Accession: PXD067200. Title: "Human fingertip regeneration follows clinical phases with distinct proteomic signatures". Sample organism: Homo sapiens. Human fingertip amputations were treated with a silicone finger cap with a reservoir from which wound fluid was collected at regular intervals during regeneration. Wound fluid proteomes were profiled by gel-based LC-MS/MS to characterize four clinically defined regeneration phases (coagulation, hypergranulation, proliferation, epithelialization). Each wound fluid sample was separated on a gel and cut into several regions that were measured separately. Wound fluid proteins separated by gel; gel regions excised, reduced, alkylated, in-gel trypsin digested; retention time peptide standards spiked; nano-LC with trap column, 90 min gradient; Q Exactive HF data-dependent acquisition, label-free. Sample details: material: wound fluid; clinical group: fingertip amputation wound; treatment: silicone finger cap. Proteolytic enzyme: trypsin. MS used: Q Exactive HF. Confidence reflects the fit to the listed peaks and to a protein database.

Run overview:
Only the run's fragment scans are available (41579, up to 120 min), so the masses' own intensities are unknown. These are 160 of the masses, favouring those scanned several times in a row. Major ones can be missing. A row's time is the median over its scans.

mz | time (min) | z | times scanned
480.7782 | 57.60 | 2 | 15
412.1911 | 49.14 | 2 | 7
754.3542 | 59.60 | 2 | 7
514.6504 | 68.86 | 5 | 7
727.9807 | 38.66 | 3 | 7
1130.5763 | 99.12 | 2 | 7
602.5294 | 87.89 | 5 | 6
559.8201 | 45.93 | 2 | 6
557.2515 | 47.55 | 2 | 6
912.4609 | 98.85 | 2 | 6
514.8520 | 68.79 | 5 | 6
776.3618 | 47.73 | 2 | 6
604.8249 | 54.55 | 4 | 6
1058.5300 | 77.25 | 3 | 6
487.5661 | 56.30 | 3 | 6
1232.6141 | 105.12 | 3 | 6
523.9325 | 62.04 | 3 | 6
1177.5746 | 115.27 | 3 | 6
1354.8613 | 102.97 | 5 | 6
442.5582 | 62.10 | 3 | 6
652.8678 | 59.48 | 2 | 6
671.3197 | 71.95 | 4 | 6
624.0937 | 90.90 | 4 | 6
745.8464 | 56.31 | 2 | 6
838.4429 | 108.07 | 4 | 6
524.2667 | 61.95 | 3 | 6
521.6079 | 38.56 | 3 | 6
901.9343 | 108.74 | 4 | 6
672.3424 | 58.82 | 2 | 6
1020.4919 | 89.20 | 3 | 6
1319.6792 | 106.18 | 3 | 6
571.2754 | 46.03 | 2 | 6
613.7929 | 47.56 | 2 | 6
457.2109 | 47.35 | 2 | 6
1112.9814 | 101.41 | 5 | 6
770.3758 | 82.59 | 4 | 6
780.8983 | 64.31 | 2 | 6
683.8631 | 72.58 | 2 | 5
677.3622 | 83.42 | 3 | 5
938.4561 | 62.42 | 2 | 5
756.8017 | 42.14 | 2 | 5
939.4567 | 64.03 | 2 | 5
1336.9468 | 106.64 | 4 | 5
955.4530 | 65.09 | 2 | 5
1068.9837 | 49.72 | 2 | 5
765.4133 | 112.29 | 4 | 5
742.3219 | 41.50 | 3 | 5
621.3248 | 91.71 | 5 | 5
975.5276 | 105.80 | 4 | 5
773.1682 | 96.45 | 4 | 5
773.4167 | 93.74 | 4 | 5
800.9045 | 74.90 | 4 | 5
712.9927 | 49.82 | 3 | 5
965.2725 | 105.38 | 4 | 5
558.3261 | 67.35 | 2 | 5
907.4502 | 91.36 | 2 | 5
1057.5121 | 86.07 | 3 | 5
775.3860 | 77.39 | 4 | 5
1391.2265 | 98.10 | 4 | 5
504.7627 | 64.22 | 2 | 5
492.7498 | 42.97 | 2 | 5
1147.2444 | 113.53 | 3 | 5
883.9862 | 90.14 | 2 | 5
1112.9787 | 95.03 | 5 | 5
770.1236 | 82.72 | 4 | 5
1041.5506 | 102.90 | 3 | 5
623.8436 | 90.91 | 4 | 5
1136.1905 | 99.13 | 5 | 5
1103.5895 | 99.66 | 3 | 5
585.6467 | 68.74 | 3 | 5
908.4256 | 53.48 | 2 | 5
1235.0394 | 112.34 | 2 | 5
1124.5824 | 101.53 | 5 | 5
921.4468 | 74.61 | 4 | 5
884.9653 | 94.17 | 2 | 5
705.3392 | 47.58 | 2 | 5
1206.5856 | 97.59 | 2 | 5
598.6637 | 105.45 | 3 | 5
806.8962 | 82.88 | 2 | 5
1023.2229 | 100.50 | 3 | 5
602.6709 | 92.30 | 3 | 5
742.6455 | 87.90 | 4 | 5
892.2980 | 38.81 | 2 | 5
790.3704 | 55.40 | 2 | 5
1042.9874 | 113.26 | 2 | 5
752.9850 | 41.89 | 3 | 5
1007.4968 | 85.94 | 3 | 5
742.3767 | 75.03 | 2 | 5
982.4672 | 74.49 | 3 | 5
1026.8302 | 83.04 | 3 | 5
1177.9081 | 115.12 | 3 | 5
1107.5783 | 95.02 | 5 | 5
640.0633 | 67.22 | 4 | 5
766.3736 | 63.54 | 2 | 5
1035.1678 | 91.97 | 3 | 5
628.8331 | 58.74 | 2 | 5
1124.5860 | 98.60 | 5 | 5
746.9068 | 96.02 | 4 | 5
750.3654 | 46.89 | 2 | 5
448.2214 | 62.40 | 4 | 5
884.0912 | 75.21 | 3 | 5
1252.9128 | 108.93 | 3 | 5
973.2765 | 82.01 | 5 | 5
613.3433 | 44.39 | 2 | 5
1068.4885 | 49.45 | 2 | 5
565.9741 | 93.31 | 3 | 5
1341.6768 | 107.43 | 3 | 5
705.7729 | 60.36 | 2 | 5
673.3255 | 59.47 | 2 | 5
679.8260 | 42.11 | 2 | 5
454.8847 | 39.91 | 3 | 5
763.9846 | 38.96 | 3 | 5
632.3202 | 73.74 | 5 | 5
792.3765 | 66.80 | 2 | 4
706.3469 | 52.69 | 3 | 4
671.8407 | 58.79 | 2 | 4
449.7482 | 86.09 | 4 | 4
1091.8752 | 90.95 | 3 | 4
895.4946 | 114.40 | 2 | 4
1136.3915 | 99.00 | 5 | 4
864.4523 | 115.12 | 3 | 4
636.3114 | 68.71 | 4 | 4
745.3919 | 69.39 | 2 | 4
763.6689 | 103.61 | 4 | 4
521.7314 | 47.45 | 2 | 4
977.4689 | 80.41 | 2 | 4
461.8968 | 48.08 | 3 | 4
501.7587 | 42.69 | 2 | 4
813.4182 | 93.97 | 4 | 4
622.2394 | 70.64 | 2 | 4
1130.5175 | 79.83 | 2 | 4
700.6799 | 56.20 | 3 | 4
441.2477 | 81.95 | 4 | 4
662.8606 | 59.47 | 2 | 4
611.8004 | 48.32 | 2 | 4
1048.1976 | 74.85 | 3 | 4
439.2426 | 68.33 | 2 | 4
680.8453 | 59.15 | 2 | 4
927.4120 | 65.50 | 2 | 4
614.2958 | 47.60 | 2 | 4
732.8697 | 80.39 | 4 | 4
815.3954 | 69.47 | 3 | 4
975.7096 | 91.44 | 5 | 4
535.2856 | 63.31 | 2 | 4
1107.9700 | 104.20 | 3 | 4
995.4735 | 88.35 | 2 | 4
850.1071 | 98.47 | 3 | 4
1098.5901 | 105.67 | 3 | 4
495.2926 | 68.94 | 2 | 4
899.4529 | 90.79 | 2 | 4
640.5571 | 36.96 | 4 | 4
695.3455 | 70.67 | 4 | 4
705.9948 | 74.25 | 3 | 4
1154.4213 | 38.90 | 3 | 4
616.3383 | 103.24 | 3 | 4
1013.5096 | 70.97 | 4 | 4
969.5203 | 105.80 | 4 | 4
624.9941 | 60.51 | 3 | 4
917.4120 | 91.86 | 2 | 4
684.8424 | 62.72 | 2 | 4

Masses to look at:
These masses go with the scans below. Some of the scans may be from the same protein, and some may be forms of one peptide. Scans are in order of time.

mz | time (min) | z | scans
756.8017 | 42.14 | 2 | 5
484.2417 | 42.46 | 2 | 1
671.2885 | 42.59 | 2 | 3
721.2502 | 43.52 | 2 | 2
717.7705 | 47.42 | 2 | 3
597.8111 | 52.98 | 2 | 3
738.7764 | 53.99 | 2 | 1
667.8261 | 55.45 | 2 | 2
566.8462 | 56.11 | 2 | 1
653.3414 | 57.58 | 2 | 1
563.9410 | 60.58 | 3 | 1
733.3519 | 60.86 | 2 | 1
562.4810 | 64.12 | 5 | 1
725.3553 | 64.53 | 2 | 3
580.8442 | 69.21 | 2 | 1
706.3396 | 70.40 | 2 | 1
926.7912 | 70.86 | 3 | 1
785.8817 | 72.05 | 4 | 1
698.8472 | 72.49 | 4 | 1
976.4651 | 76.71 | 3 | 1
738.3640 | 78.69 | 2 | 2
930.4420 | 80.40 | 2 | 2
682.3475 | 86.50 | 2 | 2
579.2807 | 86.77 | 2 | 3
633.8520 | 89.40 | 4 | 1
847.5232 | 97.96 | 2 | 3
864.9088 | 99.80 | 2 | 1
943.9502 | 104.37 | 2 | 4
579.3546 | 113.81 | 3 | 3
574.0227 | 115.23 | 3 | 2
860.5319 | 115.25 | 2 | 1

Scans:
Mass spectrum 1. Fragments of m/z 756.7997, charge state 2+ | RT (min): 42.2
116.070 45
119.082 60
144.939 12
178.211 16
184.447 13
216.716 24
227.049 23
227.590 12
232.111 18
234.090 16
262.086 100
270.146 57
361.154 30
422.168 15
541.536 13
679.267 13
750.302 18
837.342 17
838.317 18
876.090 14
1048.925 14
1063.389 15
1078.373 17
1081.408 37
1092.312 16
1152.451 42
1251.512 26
Possible sequences:
1) TC[+57.0215]VADESAE[+14.0157]NC[+57.0215]DK (0.85)
From: Albumin (ALB, P02768)
What each peak is: 422.168 = y3, 679.267 = y5, 750.302 = y6, 837.342 = y7, 1081.408 = y9, 1152.451 = y10, 1251.512 = y11, 262.086 = b2, 361.154 = b3, 1063.389 = y9-H2O, 234.090 = a2

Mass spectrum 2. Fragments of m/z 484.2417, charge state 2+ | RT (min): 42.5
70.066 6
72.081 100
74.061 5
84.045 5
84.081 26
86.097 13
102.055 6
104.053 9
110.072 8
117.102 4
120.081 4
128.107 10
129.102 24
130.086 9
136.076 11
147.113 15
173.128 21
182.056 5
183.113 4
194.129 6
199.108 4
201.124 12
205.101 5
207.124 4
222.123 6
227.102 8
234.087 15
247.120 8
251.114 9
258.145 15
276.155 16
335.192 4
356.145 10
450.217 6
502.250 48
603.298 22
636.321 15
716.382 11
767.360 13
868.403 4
Possible sequences:
1) VTMSVDTSK (0.99)
From: Immunoglobulin heavy variable 4-28 (IGHV4-28, A0A0C4DH34)
What each peak is: 147.113 = y1, 335.192 = y3, 450.217 = y4, 636.321 = y6, 767.360 = y7, 868.403 = y8, 201.124 = b2, 129.102 = y1-H2O, 130.086 = y1-NH3, 183.113 = b2-H2O, 173.128 = a2, 72.081 = imm(V), 74.061 = imm(T), 84.081 = imm(K-NH3), 104.053 = imm(M)

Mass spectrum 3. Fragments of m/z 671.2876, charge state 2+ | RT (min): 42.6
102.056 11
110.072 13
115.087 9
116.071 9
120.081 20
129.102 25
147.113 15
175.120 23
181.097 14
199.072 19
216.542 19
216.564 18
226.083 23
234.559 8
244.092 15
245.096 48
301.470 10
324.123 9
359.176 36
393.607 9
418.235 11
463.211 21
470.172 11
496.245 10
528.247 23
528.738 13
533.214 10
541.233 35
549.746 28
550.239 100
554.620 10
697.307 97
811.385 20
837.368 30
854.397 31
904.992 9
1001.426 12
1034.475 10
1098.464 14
Possible sequences:
1) ENPM[+15.9949]R[+0.9840]FSC[+57.0215]QR (0.90)
From: Complement C3 (C3, P01024)
What each peak is: 175.120 = y1, 463.211 = y3, 550.239 = y4, 697.307 = y5, 854.397 = y6, 1001.426 = y7, 1098.464 = y8, 549.746 = y8++, 244.092 = b2, 533.214 = y4-NH3, 837.368 = y6-NH3, 541.233 = y8-NH3++, 226.083 = b2-H2O, 324.123 = b3-NH3, 470.172 = b4-H2O, 102.056 = a1, 245.096 = internal-PM[+15.9949], 120.081 = imm(F)

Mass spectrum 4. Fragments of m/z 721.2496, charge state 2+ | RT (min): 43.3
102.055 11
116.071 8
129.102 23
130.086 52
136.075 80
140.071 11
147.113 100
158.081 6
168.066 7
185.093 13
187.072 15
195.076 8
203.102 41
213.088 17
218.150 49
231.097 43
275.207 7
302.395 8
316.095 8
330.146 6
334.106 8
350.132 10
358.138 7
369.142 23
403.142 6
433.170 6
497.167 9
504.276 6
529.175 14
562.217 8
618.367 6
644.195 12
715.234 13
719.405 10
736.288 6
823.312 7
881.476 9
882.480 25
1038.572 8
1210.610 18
Possible sequences:
1) ETYGEM[+15.9949]ADC[+57.0215]C[+47.9847]AK (0.90)
From: Albumin (ALB, P02768)
What each peak is: 147.113 = y1, 218.150 = y2, 369.142 = y3, 529.175 = y4, 644.195 = y5, 715.234 = y6, 231.097 = b2, 129.102 = y1-H2O, 130.086 = y1-NH3, 213.088 = b2-H2O, 433.170 = b4-H2O, 562.217 = b5-H2O, 102.055 = a1, 203.102 = a2, 187.072 = internal-GE, 316.095 = internal-GEM[+15.9949]-H2O, 334.106 = internal-GEM[+15.9949], 350.132 = internal-YGE, 497.167 = internal-YGEM[+15.9949], 136.075 = imm(Y)

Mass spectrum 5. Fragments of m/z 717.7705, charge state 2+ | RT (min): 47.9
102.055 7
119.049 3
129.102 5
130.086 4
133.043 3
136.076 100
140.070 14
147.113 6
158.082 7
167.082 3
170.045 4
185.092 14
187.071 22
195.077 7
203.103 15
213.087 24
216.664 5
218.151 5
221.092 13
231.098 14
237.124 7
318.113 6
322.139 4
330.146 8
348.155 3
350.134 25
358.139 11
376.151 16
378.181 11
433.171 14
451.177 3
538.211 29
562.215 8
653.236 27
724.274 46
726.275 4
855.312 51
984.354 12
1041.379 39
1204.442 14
Against scan 4, this peptide measures about 6.96 Da lighter. Shared peaks include scan 4's b2, y1 and y2.
Possible sequences:
1) ETYGEMADC[+57.0215]C[+57.0215]AK (0.99)
From: Albumin (ALB, P02768)
What each peak is: 147.113 = y1, 218.151 = y2, 378.181 = y3, 538.211 = y4, 653.236 = y5, 724.274 = y6, 855.312 = y7, 984.354 = y8, 1041.379 = y9, 1204.442 = y10, 231.098 = b2, 451.177 = b4, 129.102 = y1-H2O, 130.086 = y1-NH3, 213.087 = b2-H2O, 376.151 = b3-H2O, 433.171 = b4-H2O, 562.215 = b5-H2O, 102.055 = a1, 203.103 = a2, 187.071 = internal-GE, 221.092 = internal-YG, 318.113 = internal-GEM, 322.139 = internal-TYG, 350.134 = internal-YGE, 133.043 = imm(C(cam)), 136.076 = imm(Y)

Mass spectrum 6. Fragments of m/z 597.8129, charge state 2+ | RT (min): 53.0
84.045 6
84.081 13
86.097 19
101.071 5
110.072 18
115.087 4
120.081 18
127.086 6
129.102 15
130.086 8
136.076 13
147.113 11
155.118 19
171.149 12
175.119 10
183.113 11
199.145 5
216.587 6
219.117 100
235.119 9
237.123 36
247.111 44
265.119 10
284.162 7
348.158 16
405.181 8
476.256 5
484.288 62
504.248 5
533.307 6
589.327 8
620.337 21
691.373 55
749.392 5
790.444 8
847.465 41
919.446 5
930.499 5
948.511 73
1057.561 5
Possible sequences:
1) M[+15.9949]VTGVASALSSR (0.99)
From: Hemoglobin subunit gamma-2 (HBG2, P69892) (or a close relative)
What each peak is: 175.119 = y1, 533.307 = y5, 620.337 = y6, 691.373 = y7, 790.444 = y8, 847.465 = y9, 948.511 = y10, 247.111 = b2, 348.158 = b3, 405.181 = b4, 504.248 = b5, 930.499 = y10-H2O, 183.113 = b2-CH4SO, 284.162 = b3-CH4SO, 219.117 = a2, 476.256 = a5, 86.097 = imm(L/I)

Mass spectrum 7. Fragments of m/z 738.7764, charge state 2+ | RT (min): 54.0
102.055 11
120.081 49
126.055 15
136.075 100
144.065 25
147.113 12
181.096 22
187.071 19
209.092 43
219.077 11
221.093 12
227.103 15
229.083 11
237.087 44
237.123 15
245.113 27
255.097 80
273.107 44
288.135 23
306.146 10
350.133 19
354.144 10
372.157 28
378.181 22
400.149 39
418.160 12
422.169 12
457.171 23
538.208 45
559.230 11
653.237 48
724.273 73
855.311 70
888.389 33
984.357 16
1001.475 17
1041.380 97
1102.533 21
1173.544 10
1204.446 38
Against scan 5, the neutral mass is about 42.01 Da heavier. Recurring here: scan 5's y3, y4, y5, y6, y7, y8, y9 and y10. Moved by the same mass: scan 5's b2 to 273.107.
Possible sequences:
1) [+42.0106]-ETYGEMADC[+57.0215]C[+57.0215]AK (0.85)
From: Albumin (ALB, P02768)
What each peak is: 147.113 = y1, 378.181 = y3, 538.208 = y4, 653.237 = y5, 724.273 = y6, 855.311 = y7, 984.357 = y8, 1041.380 = y9, 1204.446 = y10, 273.107 = b2, 255.097 = b2-H2O, 418.160 = b3-H2O, 144.065 = a1, 245.113 = a2, 187.071 = internal-GE, 221.093 = internal-YG, 350.133 = internal-YGE, 102.055 = imm(E), 136.075 = imm(Y)

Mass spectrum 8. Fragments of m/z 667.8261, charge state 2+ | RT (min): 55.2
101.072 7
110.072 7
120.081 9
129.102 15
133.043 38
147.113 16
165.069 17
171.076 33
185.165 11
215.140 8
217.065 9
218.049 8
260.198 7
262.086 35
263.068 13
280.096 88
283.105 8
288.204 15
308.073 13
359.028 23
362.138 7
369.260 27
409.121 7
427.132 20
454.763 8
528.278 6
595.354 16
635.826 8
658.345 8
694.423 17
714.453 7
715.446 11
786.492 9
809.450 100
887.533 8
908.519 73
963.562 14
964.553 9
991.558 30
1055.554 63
Possible sequences:
1) LVRPEVDVM[+15.9949]C[+57.0215]T (0.99)
From: Albumin (ALB, P02768)
What each peak is: 280.096 = y2, 427.132 = y3, 369.260 = b3, 595.354 = b5, 694.423 = b6, 809.450 = b7, 908.519 = b8, 454.763 = b8++, 1055.554 = b9, 528.278 = b9++, 262.086 = y2-H2O, 409.121 = y3-H2O, 991.558 = b9-CH4SO, 185.165 = a2, 635.826 = precursor-CH4SO++, 308.073 = internal-M[+15.9949]C[+57.0215], 362.138 = internal-DVM[+15.9949], 133.043 = imm(C(cam))

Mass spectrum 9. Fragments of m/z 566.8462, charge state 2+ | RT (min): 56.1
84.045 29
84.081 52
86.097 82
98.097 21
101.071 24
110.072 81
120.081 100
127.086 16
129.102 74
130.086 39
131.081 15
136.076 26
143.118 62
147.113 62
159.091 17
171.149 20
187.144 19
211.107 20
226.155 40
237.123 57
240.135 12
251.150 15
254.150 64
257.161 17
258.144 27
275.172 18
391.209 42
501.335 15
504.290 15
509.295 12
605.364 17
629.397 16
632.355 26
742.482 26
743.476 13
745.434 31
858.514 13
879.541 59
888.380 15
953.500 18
Possible sequences:
1) RFLSQLIQK (0.85)
2) RFSLQLIQK (0.10)
From: RNA helicase aquarius (AQR, O60306)
What each peak is (top candidate): 147.113 = y1, 275.172 = y2, 501.335 = y4, 629.397 = y5, 504.290 = b4, 632.355 = b5, 745.434 = b6, 858.514 = b7, 129.102 = y1-H2O, 130.086 = y1-NH3, 257.161 = y2-H2O, 258.144 = y2-NH3, 84.045 = imm(Q-NH3), 84.081 = imm(K-NH3), 86.097 = imm(L/I), 101.071 = imm(Q), 120.081 = imm(F)

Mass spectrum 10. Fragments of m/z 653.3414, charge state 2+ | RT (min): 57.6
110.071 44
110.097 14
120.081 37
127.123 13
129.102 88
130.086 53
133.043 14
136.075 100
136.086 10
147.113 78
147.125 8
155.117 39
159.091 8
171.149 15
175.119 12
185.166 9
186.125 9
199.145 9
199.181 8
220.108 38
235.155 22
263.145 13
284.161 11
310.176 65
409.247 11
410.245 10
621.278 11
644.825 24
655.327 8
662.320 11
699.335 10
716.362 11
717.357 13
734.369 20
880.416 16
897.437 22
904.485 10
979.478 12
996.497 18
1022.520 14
Possible sequences:
1) [+26.0157]-KESYSIYVYK (0.80)
From: Histone H2B type 1-J (H2BC11, P06899) (or a close relative), if the peptide is right
What each peak is: 147.113 = y1, 310.176 = y2, 409.247 = y3, 1022.520 = y8, 155.117 = b1, 284.161 = b2, 621.278 = b5, 734.369 = b6, 897.437 = b7, 996.497 = b8, 129.102 = y1-H2O, 130.086 = y1-NH3, 716.362 = b6-H2O, 717.357 = b6-NH3, 880.416 = b7-NH3, 979.478 = b8-NH3, 127.123 = a1, 644.825 = precursor-NH3++, 136.075 = imm(Y)

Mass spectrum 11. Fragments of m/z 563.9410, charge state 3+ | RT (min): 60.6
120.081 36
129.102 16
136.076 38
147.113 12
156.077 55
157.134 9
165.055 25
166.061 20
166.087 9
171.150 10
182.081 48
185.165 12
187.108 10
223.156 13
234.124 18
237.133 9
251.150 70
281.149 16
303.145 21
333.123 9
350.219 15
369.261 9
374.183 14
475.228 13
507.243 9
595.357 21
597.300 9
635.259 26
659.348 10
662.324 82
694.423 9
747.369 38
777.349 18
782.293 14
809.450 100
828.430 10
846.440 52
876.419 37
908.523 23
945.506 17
Relative to scan 8, the neutral mass is about 355.16 Da heavier. Shared peaks include that scan's b3, b5, b6, b7 and b8. Shifted by that mass: scan 8's y2 to 635.259 (y5 here), y3 to 782.293 (y6 here).
Possible sequences:
1) LVRPEVDVM[+15.9949]C[+57.0215]TAFH (0.99)
From: Albumin (ALB, P02768)
What each peak is: 156.077 = y1, 303.145 = y2, 374.183 = y3, 475.228 = y4, 635.259 = y5, 782.293 = y6, 369.261 = b3, 595.357 = b5, 694.423 = b6, 809.450 = b7, 908.523 = b8, 185.165 = a2, 333.123 = internal-C[+57.0215]TA, 120.081 = imm(F)

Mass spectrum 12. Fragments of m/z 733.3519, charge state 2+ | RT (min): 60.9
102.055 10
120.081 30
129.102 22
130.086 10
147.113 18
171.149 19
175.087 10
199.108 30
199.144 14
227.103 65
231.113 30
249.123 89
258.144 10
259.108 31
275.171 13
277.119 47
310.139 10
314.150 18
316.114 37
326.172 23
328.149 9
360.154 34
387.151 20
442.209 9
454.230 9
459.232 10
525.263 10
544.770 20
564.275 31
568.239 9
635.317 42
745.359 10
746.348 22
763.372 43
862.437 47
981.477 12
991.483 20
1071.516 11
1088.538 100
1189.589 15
Possible sequences:
1) EFTPEVQASW[+15.9949]QK (0.75)
From: Hemoglobin subunit gamma-2 (HBG2, P69892) (or a close relative), if the peptide is right
What each peak is: 147.113 = y1, 275.171 = y2, 564.275 = y4, 635.317 = y5, 763.372 = y6, 862.437 = y7, 991.483 = y8, 1088.538 = y9, 544.770 = y9++, 1189.589 = y10, 277.119 = b2, 129.102 = y1-H2O, 130.086 = y1-NH3, 258.144 = y2-NH3, 459.232 = y3-H2O, 745.359 = y6-H2O, 746.348 = y6-NH3, 1071.516 = y9-NH3, 259.108 = b2-H2O, 360.154 = b3-H2O, 102.055 = a1, 249.123 = a2, 199.108 = internal-TP, 227.103 = internal-PE, 310.139 = internal-TPE-H2O, 326.172 = internal-PEV, 328.149 = internal-TPE, 454.230 = internal-PEVQ, 525.263 = internal-PEVQA, 120.081 = imm(F)

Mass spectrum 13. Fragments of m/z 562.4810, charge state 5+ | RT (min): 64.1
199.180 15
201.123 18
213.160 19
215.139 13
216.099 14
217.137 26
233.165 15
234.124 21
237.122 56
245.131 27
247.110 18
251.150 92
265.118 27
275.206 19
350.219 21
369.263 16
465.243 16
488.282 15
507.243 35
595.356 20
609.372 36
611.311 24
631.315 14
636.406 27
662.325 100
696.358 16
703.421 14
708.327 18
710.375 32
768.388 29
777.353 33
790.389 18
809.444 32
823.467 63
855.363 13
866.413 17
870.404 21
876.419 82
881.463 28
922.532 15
Possible sequences:
1) LVRPE[+14.0157]VDVM[+15.9949]C[+57.0215]TAFHDNEETFLKK (0.30)
2) LVRPEVD[+14.0157]VM[+15.9949]C[+57.0215]TAFHDNEETFLKK (0.05)
From: Albumin (ALB, P02768), if the peptide is right
What each peak is (top candidate): 275.206 = y2, 636.406 = y5, 790.389 = y13++, 870.404 = y14++, 213.160 = b2, 369.263 = b3, 609.372 = b5, 823.467 = b7, 922.532 = b8

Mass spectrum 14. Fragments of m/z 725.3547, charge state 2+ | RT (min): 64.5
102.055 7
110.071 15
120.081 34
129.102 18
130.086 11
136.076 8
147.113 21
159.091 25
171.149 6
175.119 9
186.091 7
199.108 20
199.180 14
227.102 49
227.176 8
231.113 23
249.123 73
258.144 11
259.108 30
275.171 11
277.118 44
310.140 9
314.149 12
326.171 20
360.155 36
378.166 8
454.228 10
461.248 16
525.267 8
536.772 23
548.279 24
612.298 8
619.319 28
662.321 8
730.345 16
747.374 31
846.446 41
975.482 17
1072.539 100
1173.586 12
Possible sequences:
1) EFTPEVQASWQK (0.99)
From: Hemoglobin subunit gamma-2 (HBG2, P69892) (or a close relative)
What each peak is: 147.113 = y1, 275.171 = y2, 461.248 = y3, 548.279 = y4, 619.319 = y5, 747.374 = y6, 846.446 = y7, 975.482 = y8, 1072.539 = y9, 536.772 = y9++, 1173.586 = y10, 277.118 = b2, 378.166 = b3, 129.102 = y1-H2O, 130.086 = y1-NH3, 258.144 = y2-NH3, 730.345 = y6-NH3, 259.108 = b2-H2O, 360.155 = b3-H2O, 102.055 = a1, 249.123 = a2, 199.108 = internal-TP, 227.102 = internal-PE, 326.171 = internal-PEV, 454.228 = internal-PEVQ, 525.267 = internal-PEVQA, 612.298 = internal-PEVQAS, 120.081 = imm(F), 159.091 = imm(W)

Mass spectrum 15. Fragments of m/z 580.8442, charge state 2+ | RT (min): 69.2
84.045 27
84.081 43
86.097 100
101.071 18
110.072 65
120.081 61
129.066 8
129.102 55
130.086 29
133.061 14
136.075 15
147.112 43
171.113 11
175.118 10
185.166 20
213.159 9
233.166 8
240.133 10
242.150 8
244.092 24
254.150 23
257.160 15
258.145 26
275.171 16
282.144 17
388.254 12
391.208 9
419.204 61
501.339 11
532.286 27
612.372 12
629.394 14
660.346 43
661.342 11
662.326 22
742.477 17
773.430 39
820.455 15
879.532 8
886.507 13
Relative to scan 9, this peptide measures about 28.00 Da heavier. The peaks in common include scan 9's y1, y2, y4 and y5. Moved by the same mass: scan 9's b4 to 532.286, b5 to 660.346, b6 to 773.430, b7 to 886.507.
Possible sequences:
1) [+27.9949]-RFLSQLIQK (0.50)
2) [+27.9949]-RFSLQLIQK (0.20)
3) RFLS[+27.9949]QLIQK (0.15)
From: RNA helicase aquarius (AQR, O60306), if the peptide is right
What each peak is (top candidate): 147.112 = y1, 275.171 = y2, 388.254 = y3, 501.339 = y4, 629.394 = y5, 532.286 = b4, 660.346 = b5, 773.430 = b6, 886.507 = b7, 129.102 = y1-H2O, 130.086 = y1-NH3, 257.160 = y2-H2O, 258.145 = y2-NH3, 612.372 = y5-NH3, 242.150 = internal-QL, 84.045 = imm(Q-NH3), 84.081 = imm(K-NH3), 86.097 = imm(L/I), 101.071 = imm(Q), 120.081 = imm(F)

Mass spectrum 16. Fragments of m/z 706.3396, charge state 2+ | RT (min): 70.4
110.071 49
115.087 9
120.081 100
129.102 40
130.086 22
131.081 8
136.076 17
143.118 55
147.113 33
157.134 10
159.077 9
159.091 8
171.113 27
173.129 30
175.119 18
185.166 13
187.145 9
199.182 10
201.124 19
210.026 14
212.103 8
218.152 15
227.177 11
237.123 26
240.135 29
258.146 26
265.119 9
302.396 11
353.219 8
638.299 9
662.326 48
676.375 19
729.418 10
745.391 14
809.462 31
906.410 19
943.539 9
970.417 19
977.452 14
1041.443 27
Possible sequences:
1) GISLANW[+31.9898]M[+15.9949]C[+57.0215]LAK (0.90)
From: Lysozyme C (LYZ, P61626)
What each peak is: 147.113 = y1, 218.152 = y2, 638.299 = y5, 970.417 = y7, 1041.443 = y8, 171.113 = b2, 258.146 = b3, 129.102 = y1-H2O, 130.086 = y1-NH3, 201.124 = y2-NH3, 906.410 = y7-CH4SO, 977.452 = y8-CH4SO, 240.135 = b3-H2O, 353.219 = b4-H2O, 143.118 = a2, 159.091 = imm(W)

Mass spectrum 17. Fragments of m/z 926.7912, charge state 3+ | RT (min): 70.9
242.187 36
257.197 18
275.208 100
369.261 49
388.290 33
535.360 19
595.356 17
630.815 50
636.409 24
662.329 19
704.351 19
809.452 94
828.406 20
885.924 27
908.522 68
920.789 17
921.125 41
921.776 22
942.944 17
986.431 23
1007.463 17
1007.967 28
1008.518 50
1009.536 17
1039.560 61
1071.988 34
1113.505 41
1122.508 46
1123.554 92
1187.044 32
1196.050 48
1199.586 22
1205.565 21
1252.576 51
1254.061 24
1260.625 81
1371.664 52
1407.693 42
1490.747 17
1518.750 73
Relative to scan 11, this peptide measures about 1088.55 Da heavier. Shared peaks include scan 11's b3, b5, b7 and b8.
Possible sequences:
1) LVRPEVDVMC[+57.0215]TAFHDNEETFLKK (0.99)
From: Albumin (ALB, P02768)
What each peak is: 275.208 = y2, 388.290 = y3, 535.360 = y4, 636.409 = y5, 1123.554 = y9, 1260.625 = y10, 630.815 = y10++, 1407.693 = y11, 704.351 = y11++, 1205.565 = y20++, 369.261 = b3, 595.356 = b5, 809.452 = b7, 908.522 = b8, 1039.560 = b9, 1199.586 = b10, 1371.664 = b12, 1518.750 = b13, 828.406 = b14++, 885.924 = b15++, 942.944 = b16++, 1007.463 = b17++, 1071.988 = b18++, 1122.508 = b19++, 1196.050 = b20++, 1252.576 = b21++, 257.197 = y2-H2O, 1113.505 = b19-H2O++, 1187.044 = b20-H2O++, 1490.747 = a13, 920.789 = precursor-H2O+++, 921.125 = precursor-NH3+++, 242.187 = internal-LK, 1007.967 = b17++ isotope

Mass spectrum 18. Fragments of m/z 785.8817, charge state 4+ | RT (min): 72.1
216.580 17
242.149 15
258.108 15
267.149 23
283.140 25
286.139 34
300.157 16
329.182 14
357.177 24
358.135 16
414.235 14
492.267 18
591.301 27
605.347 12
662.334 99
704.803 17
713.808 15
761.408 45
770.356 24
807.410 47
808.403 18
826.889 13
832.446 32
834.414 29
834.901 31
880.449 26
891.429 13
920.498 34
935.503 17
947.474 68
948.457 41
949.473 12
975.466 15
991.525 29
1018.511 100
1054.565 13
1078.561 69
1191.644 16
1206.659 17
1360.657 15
Possible sequences:
1) TPGAVNAC[+57.0215]HLSC[+57.0215]SALLQDNIADAVAC[+57.0215]AK[+57.0215]R (0.40)
From: Lysozyme C (LYZ, P61626), if the peptide is right
What each peak is: 591.301 = y4, 662.334 = y5, 761.408 = y6, 832.446 = y7, 947.474 = y8, 1018.511 = y9, 1360.657 = y12, 713.808 = b14++, 770.356 = b15++, 826.889 = b16++, 948.457 = b18++, 704.803 = b14-H2O++, 242.149 = internal-LQ, 258.108 = internal-ADA, 286.139 = internal-DAV, 300.157 = internal-IAD, 357.177 = internal-LQD, 358.135 = internal-QDN

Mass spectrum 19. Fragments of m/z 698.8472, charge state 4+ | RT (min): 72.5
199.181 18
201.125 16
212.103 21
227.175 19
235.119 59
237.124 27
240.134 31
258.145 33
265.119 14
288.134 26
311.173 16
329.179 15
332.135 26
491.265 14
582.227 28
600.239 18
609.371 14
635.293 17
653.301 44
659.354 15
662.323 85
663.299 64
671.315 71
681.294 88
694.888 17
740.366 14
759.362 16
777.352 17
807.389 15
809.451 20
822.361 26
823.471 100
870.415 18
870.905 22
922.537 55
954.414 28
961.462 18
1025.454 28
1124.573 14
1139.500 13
Possible sequences:
1) LVRPE[+14.0157]VDVMC[+57.0215]TAFHDNEETFLKK (0.25)
2) LVR[+14.0157]PEVDVMC[+57.0215]TAFHDNEETFLKK (0.10)
From: Albumin (ALB, P02768), if the peptide is right
What each peak is (top candidate): 870.415 = y14++, 609.371 = b5, 823.471 = b7, 922.537 = b8

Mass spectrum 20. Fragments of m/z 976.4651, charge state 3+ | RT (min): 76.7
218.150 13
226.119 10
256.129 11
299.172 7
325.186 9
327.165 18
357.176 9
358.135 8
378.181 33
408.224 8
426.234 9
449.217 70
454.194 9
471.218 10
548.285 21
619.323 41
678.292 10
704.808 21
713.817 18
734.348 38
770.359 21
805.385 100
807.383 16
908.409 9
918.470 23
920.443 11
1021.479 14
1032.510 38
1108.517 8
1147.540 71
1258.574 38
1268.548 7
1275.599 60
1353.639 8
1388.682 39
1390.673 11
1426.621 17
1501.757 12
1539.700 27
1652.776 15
Possible sequences:
1) TPGAVNAC[+57.0215]HLSC[+57.0215]SALLQDNIADAVAC[+57.0215]AK (0.99)
From: Lysozyme C (LYZ, P61626)
What each peak is: 218.150 = y2, 378.181 = y3, 449.217 = y4, 548.285 = y5, 619.323 = y6, 734.348 = y7, 805.385 = y8, 918.470 = y9, 1032.510 = y10, 1147.540 = y11, 1275.599 = y12, 1388.682 = y13, 1501.757 = y14, 256.129 = b3, 327.165 = b4, 426.234 = b5, 908.409 = b9, 1021.479 = b10, 1108.517 = b11, 1268.548 = b12, 678.292 = b13++, 1426.621 = b14, 713.817 = b14++, 1539.700 = b15, 770.359 = b15++, 1652.776 = b16, 1258.574 = y12-NH3, 408.224 = b5-H2O, 704.808 = b14-H2O++, 299.172 = a4, 226.119 = internal-PGA, 325.186 = internal-PGAV, 357.176 = internal-LQD, 358.135 = internal-QDN, 471.218 = internal-LQDN

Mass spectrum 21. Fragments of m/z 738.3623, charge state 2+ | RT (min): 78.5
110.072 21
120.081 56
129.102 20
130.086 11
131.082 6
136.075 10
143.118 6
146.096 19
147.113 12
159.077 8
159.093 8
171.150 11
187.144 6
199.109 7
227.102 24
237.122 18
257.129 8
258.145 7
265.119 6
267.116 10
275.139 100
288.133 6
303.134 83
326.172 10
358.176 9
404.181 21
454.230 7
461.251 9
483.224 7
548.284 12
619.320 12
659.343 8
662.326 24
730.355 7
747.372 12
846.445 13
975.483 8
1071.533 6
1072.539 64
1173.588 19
Compared with scan 14, the neutral mass is about 26.02 Da heavier. The peaks in common include scan 14's y3, y4, y5, y6, y7, y8, y9 and y10. Moved by the same mass: that scan's b2 to 303.134, b3 to 404.181.
Possible sequences:
1) [+26.0157]-EFTPEVQASWQK (0.85)
From: Hemoglobin subunit gamma-2 (HBG2, P69892) (or a close relative)
What each peak is: 147.113 = y1, 461.251 = y3, 548.284 = y4, 619.320 = y5, 747.372 = y6, 846.445 = y7, 975.483 = y8, 1072.539 = y9, 1173.588 = y10, 303.134 = b2, 404.181 = b3, 129.102 = y1-H2O, 130.086 = y1-NH3, 258.145 = y2-NH3, 730.355 = y6-NH3, 483.224 = b4-H2O, 275.139 = a2, 131.082 = internal-AS-CO, 159.077 = internal-AS, 199.109 = internal-TP, 227.102 = internal-PE, 326.172 = internal-PEV, 454.230 = internal-PEVQ, 120.081 = imm(F), 159.093 = imm(W)

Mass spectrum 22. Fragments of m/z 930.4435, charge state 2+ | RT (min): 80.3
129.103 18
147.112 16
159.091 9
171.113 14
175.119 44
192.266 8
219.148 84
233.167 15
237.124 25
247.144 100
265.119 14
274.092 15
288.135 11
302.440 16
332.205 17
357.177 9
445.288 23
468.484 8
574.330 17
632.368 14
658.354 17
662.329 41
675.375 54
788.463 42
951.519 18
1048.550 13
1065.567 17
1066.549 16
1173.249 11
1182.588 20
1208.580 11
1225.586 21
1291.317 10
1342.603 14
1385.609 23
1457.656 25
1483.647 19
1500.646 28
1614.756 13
Possible sequences:
1) VFLDC[+57.0215]C[+57.0215]NYITELR[+0.9840]R (0.90)
From: Complement C3 (C3, P01024)
What each peak is: 175.119 = y1, 332.205 = y2, 445.288 = y3, 574.330 = y4, 675.375 = y5, 788.463 = y6, 951.519 = y7, 1065.567 = y8, 1225.586 = y9, 1385.609 = y10, 1500.646 = y11, 247.144 = b2, 658.354 = y5-NH3, 1048.550 = y8-NH3, 1208.580 = y9-NH3, 1483.647 = y11-NH3, 219.148 = a2

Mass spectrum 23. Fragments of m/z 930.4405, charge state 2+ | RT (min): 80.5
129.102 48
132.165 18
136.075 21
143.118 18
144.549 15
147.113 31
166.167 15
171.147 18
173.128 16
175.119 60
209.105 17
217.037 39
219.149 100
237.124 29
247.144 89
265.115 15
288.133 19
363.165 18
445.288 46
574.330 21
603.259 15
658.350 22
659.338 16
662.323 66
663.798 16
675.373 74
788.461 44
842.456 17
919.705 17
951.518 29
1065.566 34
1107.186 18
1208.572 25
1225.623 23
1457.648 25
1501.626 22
Same precursor as scan 22 and at about the same time. The peaks in common include that scan's b2, y1, y3, y4, y5, y6, y7 and y8.
Possible sequences:
1) VFLDC[+57.0215]C[+57.0215]NYITELR[+0.9840]R (0.90)
From: Complement C3 (C3, P01024)
What each peak is: 175.119 = y1, 445.288 = y3, 574.330 = y4, 675.373 = y5, 788.461 = y6, 951.518 = y7, 1065.566 = y8, 247.144 = b2, 658.350 = y5-NH3, 1208.572 = y9-NH3, 219.149 = a2, 136.075 = imm(Y)

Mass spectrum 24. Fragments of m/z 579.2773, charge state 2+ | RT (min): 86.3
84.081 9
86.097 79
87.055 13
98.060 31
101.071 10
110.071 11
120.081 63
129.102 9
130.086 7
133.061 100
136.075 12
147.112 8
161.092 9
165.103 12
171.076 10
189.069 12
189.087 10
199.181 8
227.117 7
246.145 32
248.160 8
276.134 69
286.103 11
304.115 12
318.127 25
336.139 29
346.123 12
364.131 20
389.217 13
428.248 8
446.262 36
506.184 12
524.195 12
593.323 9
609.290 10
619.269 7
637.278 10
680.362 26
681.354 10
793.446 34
Possible sequences:
1) STDYGIFQIN (0.99)
From: Lysozyme C (LYZ, P61626)
What each peak is: 133.061 = y1, 246.145 = y2, 189.087 = b2, 304.115 = b3, 524.195 = b5, 637.278 = b6, 171.076 = b2-H2O, 286.103 = b3-H2O, 506.184 = b5-H2O, 619.269 = b6-H2O, 161.092 = a2, 609.290 = a6, 276.134 = internal-FQ, 389.217 = internal-IFQ, 86.097 = imm(L/I), 87.055 = imm(N), 101.071 = imm(Q), 120.081 = imm(F), 136.075 = imm(Y)

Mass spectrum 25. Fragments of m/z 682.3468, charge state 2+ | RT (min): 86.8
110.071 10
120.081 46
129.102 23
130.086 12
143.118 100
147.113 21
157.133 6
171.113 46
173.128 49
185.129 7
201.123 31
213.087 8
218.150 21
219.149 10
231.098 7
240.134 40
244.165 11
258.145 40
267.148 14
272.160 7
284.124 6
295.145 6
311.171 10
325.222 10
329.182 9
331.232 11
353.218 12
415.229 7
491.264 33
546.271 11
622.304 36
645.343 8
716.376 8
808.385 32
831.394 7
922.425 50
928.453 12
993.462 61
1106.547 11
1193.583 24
Against scan 16, this peptide measures about 47.99 Da lighter. Shared peaks include that scan's b2, b3, y1 and y2. Moved by the same mass: scan 16's y7 to 922.425, y8 to 993.462.
Possible sequences:
1) GISLANWMC[+57.0215]LAK (0.99)
From: Lysozyme C (LYZ, P61626)
What each peak is: 147.113 = y1, 218.150 = y2, 331.232 = y3, 491.264 = y4, 622.304 = y5, 808.385 = y6, 922.425 = y7, 993.462 = y8, 1106.547 = y9, 1193.583 = y10, 171.113 = b2, 258.145 = b3, 129.102 = y1-H2O, 130.086 = y1-NH3, 201.123 = y2-NH3, 240.134 = b3-H2O, 353.218 = b4-H2O, 143.118 = a2, 157.133 = internal-LA-CO, 185.129 = internal-LA, 272.160 = internal-SLA

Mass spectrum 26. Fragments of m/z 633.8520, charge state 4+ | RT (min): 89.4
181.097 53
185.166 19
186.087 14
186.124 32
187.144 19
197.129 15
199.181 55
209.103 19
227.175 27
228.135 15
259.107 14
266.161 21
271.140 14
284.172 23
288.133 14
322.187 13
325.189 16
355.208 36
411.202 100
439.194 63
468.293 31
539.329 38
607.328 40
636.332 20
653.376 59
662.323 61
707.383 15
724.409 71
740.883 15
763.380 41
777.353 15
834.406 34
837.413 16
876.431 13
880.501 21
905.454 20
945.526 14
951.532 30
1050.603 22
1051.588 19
Possible sequences: no confident match

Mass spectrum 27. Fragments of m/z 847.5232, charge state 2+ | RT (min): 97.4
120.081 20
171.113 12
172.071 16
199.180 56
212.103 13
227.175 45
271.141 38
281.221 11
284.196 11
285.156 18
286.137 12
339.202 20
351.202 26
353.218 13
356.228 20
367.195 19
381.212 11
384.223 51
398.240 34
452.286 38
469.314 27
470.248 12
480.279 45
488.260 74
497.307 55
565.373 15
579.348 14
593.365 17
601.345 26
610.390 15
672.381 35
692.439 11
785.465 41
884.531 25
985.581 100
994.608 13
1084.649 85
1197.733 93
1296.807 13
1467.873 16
Possible sequences:
1) LLGNVLVTVLAIHFGK (0.99)
From: Hemoglobin subunit gamma-2 (HBG2, P69892) (or a close relative)
What each peak is: 351.202 = y3, 488.260 = y4, 601.345 = y5, 672.381 = y6, 785.465 = y7, 884.531 = y8, 985.581 = y9, 1084.649 = y10, 1197.733 = y11, 1296.807 = y12, 1467.873 = y14, 227.175 = b2, 284.196 = b3, 398.240 = b4, 497.307 = b5, 610.390 = b6, 470.248 = y4-H2O, 381.212 = b4-NH3, 480.279 = b5-NH3, 593.365 = b6-NH3, 692.439 = b7-NH3, 199.180 = a2, 469.314 = a5, 171.113 = internal-LG, 172.071 = internal-GN, 271.141 = internal-GNV, 285.156 = internal-LGN, 384.223 = internal-LGNV, 120.081 = imm(F)

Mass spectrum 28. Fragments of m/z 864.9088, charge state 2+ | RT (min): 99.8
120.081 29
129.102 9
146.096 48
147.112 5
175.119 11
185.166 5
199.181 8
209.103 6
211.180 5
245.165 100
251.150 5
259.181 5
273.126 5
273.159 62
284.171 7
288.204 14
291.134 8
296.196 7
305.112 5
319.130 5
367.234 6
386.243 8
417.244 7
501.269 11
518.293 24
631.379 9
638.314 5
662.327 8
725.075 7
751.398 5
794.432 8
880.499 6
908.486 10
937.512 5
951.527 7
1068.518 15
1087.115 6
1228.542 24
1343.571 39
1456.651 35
Possible sequences:
1) [+26.0157]-VFLDC[+57.0215]C[+57.0215]NYITELR (0.80)
From: Complement C3 (C3, P01024), if the peptide is right
What each peak is: 175.119 = y1, 288.204 = y2, 417.244 = y3, 518.293 = y4, 631.379 = y5, 794.432 = y6, 908.486 = y7, 1068.518 = y8, 1228.542 = y9, 1343.571 = y10, 1456.651 = y11, 273.159 = b2, 386.243 = b3, 501.269 = b4, 245.165 = a2, 120.081 = imm(F)

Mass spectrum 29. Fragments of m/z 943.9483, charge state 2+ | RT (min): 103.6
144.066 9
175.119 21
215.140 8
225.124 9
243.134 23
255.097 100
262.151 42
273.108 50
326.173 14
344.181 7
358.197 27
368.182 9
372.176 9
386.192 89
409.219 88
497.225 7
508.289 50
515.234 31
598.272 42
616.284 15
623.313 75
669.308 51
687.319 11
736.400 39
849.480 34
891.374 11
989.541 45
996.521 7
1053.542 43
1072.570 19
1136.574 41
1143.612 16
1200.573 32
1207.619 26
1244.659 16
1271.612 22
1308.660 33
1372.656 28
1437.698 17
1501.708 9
Possible sequences:
1) [+42.0106]-TELETAM[+15.9949]GM[+15.9949]IIDVFSR (0.99)
From: Protein S100-P (S100P, P25815)
What each peak is: 175.119 = y1, 262.151 = y2, 409.219 = y3, 508.289 = y4, 623.313 = y5, 736.400 = y6, 849.480 = y7, 996.521 = y8, 1053.542 = y9, 1200.573 = y10, 1271.612 = y11, 1372.656 = y12, 1501.708 = y13, 144.066 = b1, 273.108 = b2, 386.192 = b3, 515.234 = b4, 616.284 = b5, 687.319 = b6, 891.374 = b8, 989.541 = y9-CH4SO, 1136.574 = y10-CH4SO, 1207.619 = y11-CH4SO, 1308.660 = y12-CH4SO, 1437.698 = y13-CH4SO, 255.097 = b2-H2O, 368.182 = b3-H2O, 497.225 = b4-H2O, 598.272 = b5-H2O, 669.308 = b6-H2O, 358.197 = a3, 215.140 = internal-EL-CO, 225.124 = internal-EL-H2O, 243.134 = internal-EL, 326.173 = internal-LET-H2O, 344.181 = internal-LET, 372.176 = internal-ELE

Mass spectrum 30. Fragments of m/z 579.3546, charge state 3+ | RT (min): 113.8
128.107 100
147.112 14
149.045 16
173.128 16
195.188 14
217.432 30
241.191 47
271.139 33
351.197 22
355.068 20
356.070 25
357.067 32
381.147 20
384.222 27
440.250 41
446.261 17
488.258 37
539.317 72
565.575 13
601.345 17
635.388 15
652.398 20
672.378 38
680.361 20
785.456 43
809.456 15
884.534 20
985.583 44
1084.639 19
Against scan 27, the neutral mass is about 42.01 Da heavier. The peaks in common include scan 27's y3, y4, y5, y6, y7, y8, y9 and y10. Moved by the same mass: that scan's b4 to 440.250, b5 to 539.317, b6 to 652.398.
Possible sequences:
1) [+42.0106]-LLGNVLVTVLAIHFGK (0.90)
From: Hemoglobin subunit gamma-2 (HBG2, P69892) (or a close relative)
What each peak is: 147.112 = y1, 351.197 = y3, 488.258 = y4, 601.345 = y5, 672.378 = y6, 785.456 = y7, 884.534 = y8, 985.583 = y9, 1084.639 = y10, 440.250 = b4, 539.317 = b5, 652.398 = b6, 635.388 = b6-NH3, 128.107 = a1, 241.191 = a2, 271.139 = internal-GNV, 384.222 = internal-LGNV

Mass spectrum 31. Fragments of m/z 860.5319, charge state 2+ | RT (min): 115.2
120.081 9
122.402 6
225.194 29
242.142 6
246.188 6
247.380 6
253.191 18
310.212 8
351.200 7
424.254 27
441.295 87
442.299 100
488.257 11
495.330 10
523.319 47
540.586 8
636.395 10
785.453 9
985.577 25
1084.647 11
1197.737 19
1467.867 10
Relative to scan 27, this peptide measures about 26.02 Da heavier. Recurring here: scan 27's y3, y4, y7, y9, y10, y11 and y14. Moved by the same mass: that scan's b2 to 253.191, b3 to 310.212, b4 to 424.254, b5 to 523.319, b6 to 636.395.
Possible sequences:
1) [+26.0157]-LLGNVLVTVLAIHFGK (0.90)
From: Hemoglobin subunit gamma-2 (HBG2, P69892) (or a close relative)
What each peak is: 351.200 = y3, 488.257 = y4, 785.453 = y7, 985.577 = y9, 1084.647 = y10, 1197.737 = y11, 1467.867 = y14, 253.191 = b2, 310.212 = b3, 424.254 = b4, 523.319 = b5, 636.395 = b6, 225.194 = a2, 495.330 = a5, 120.081 = imm(F)

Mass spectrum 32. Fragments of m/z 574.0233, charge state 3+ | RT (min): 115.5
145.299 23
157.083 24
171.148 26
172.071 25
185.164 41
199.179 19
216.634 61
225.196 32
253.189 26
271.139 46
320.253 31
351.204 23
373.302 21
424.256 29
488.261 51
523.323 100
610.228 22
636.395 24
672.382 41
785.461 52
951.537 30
Possible sequences:
1) [+26.0157]-LLGNVLVTVLAIHFGK (0.40)
From: Hemoglobin subunit gamma-2 (HBG2, P69892) (or a close relative), if the peptide is right
What each peak is: 351.204 = y3, 488.261 = y4, 672.382 = y6, 785.461 = y7, 253.189 = b2, 424.256 = b4, 523.323 = b5, 225.196 = a2, 172.071 = internal-GN, 271.139 = internal-GNV

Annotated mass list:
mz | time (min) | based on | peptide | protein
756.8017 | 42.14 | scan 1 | TC[+57.0215]VADESAE[+14.0157]NC[+57.0215]DK | ALB
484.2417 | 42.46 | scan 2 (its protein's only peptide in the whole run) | VTMSVDTSK | IGHV4-28 (rests on one peptide)
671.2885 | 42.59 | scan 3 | ENPM[+15.9949]R[+0.9840]FSC[+57.0215]QR | C3
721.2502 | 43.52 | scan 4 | ETYGEM[+15.9949]ADC[+57.0215]C[+47.9847]AK | ALB
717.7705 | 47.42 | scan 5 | ETYGEMADC[+57.0215]C[+57.0215]AK | ALB
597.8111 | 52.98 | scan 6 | M[+15.9949]VTGVASALSSR | HBG2 (or a close relative)
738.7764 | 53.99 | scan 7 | [+42.0106]-ETYGEMADC[+57.0215]C[+57.0215]AK | ALB
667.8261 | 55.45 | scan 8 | LVRPEVDVM[+15.9949]C[+57.0215]T | ALB
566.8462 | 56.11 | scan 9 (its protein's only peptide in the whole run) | RFLSQLIQK | AQR (rests on one peptide)
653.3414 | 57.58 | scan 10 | [+26.0157]-KESYSIYVYK (uncertain) | H2BC11 (or a close relative), if the peptide is right
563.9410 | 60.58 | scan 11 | LVRPEVDVM[+15.9949]C[+57.0215]TAFH | ALB
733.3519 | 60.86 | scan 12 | EFTPEVQASW[+15.9949]QK (uncertain) | HBG2 (or a close relative), if the peptide is right
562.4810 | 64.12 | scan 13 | LVRPE[+14.0157]VDVM[+15.9949]C[+57.0215]TAFHDNEETFLKK (only a guess) | ALB, if the peptide is right
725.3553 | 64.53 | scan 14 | EFTPEVQASWQK | HBG2 (or a close relative)
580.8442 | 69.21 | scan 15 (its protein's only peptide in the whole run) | [+27.9949]-RFLSQLIQK (uncertain) | AQR, if the peptide is right (rests on one peptide)
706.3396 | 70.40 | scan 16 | GISLANW[+31.9898]M[+15.9949]C[+57.0215]LAK | LYZ
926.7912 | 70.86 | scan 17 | LVRPEVDVMC[+57.0215]TAFHDNEETFLKK | ALB
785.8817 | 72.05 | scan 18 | TPGAVNAC[+57.0215]HLSC[+57.0215]SALLQDNIADAVAC[+57.0215]AK[+57.0215]R (only a guess) | LYZ, if the peptide is right
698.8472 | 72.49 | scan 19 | LVRPE[+14.0157]VDVMC[+57.0215]TAFHDNEETFLKK (only a guess) | ALB, if the peptide is right
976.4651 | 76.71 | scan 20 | TPGAVNAC[+57.0215]HLSC[+57.0215]SALLQDNIADAVAC[+57.0215]AK | LYZ
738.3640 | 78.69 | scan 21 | [+26.0157]-EFTPEVQASWQK | HBG2 (or a close relative)
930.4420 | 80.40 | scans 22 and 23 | VFLDC[+57.0215]C[+57.0215]NYITELR[+0.9840]R | C3
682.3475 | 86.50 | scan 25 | GISLANWMC[+57.0215]LAK | LYZ
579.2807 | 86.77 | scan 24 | STDYGIFQIN | LYZ
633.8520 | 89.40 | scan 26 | unassigned | -
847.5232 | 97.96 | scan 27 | LLGNVLVTVLAIHFGK | HBG2 (or a close relative)
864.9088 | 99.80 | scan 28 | [+26.0157]-VFLDC[+57.0215]C[+57.0215]NYITELR (uncertain) | C3, if the peptide is right
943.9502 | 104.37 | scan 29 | [+42.0106]-TELETAM[+15.9949]GM[+15.9949]IIDVFSR | S100P
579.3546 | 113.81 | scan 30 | [+42.0106]-LLGNVLVTVLAIHFGK | HBG2 (or a close relative)
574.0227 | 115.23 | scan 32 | [+26.0157]-LLGNVLVTVLAIHFGK (only a guess) | HBG2 (or a close relative), if the peptide is right
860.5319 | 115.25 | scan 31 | [+26.0157]-LLGNVLVTVLAIHFGK | HBG2 (or a close relative)

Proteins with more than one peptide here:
- Scans 1, 4, 5, 7, 8, 11 and 17: 5 peptides of Albumin (ALB, P02768). These scans cover residues 76-88, 106-117 and 139-161 of its 609 residues. Scans 13 and 19 may belong here too.
- Scans 3, 22 and 23: 2 peptides of Complement C3 (C3, P01024). These scans cover residues 700-709 and 723-736 of its 1663 residues. Scan 28 may belong here too.
- Scans 6, 14, 21, 27, 30 and 31: 3 peptides of Hemoglobin subunit gamma-2 (HBG2, P69892). These scans cover residues 106-145 of its 147 residues. 2 of the peptides could also come from a close relative. Scans 12 and 32 may belong here too.
- Scans 16, 20, 24 and 25: 3 peptides of Lysozyme C (LYZ, P61626). These scans cover residues 40-51, 69-78 and 88-115 of its 148 residues. Scan 18 may belong here too.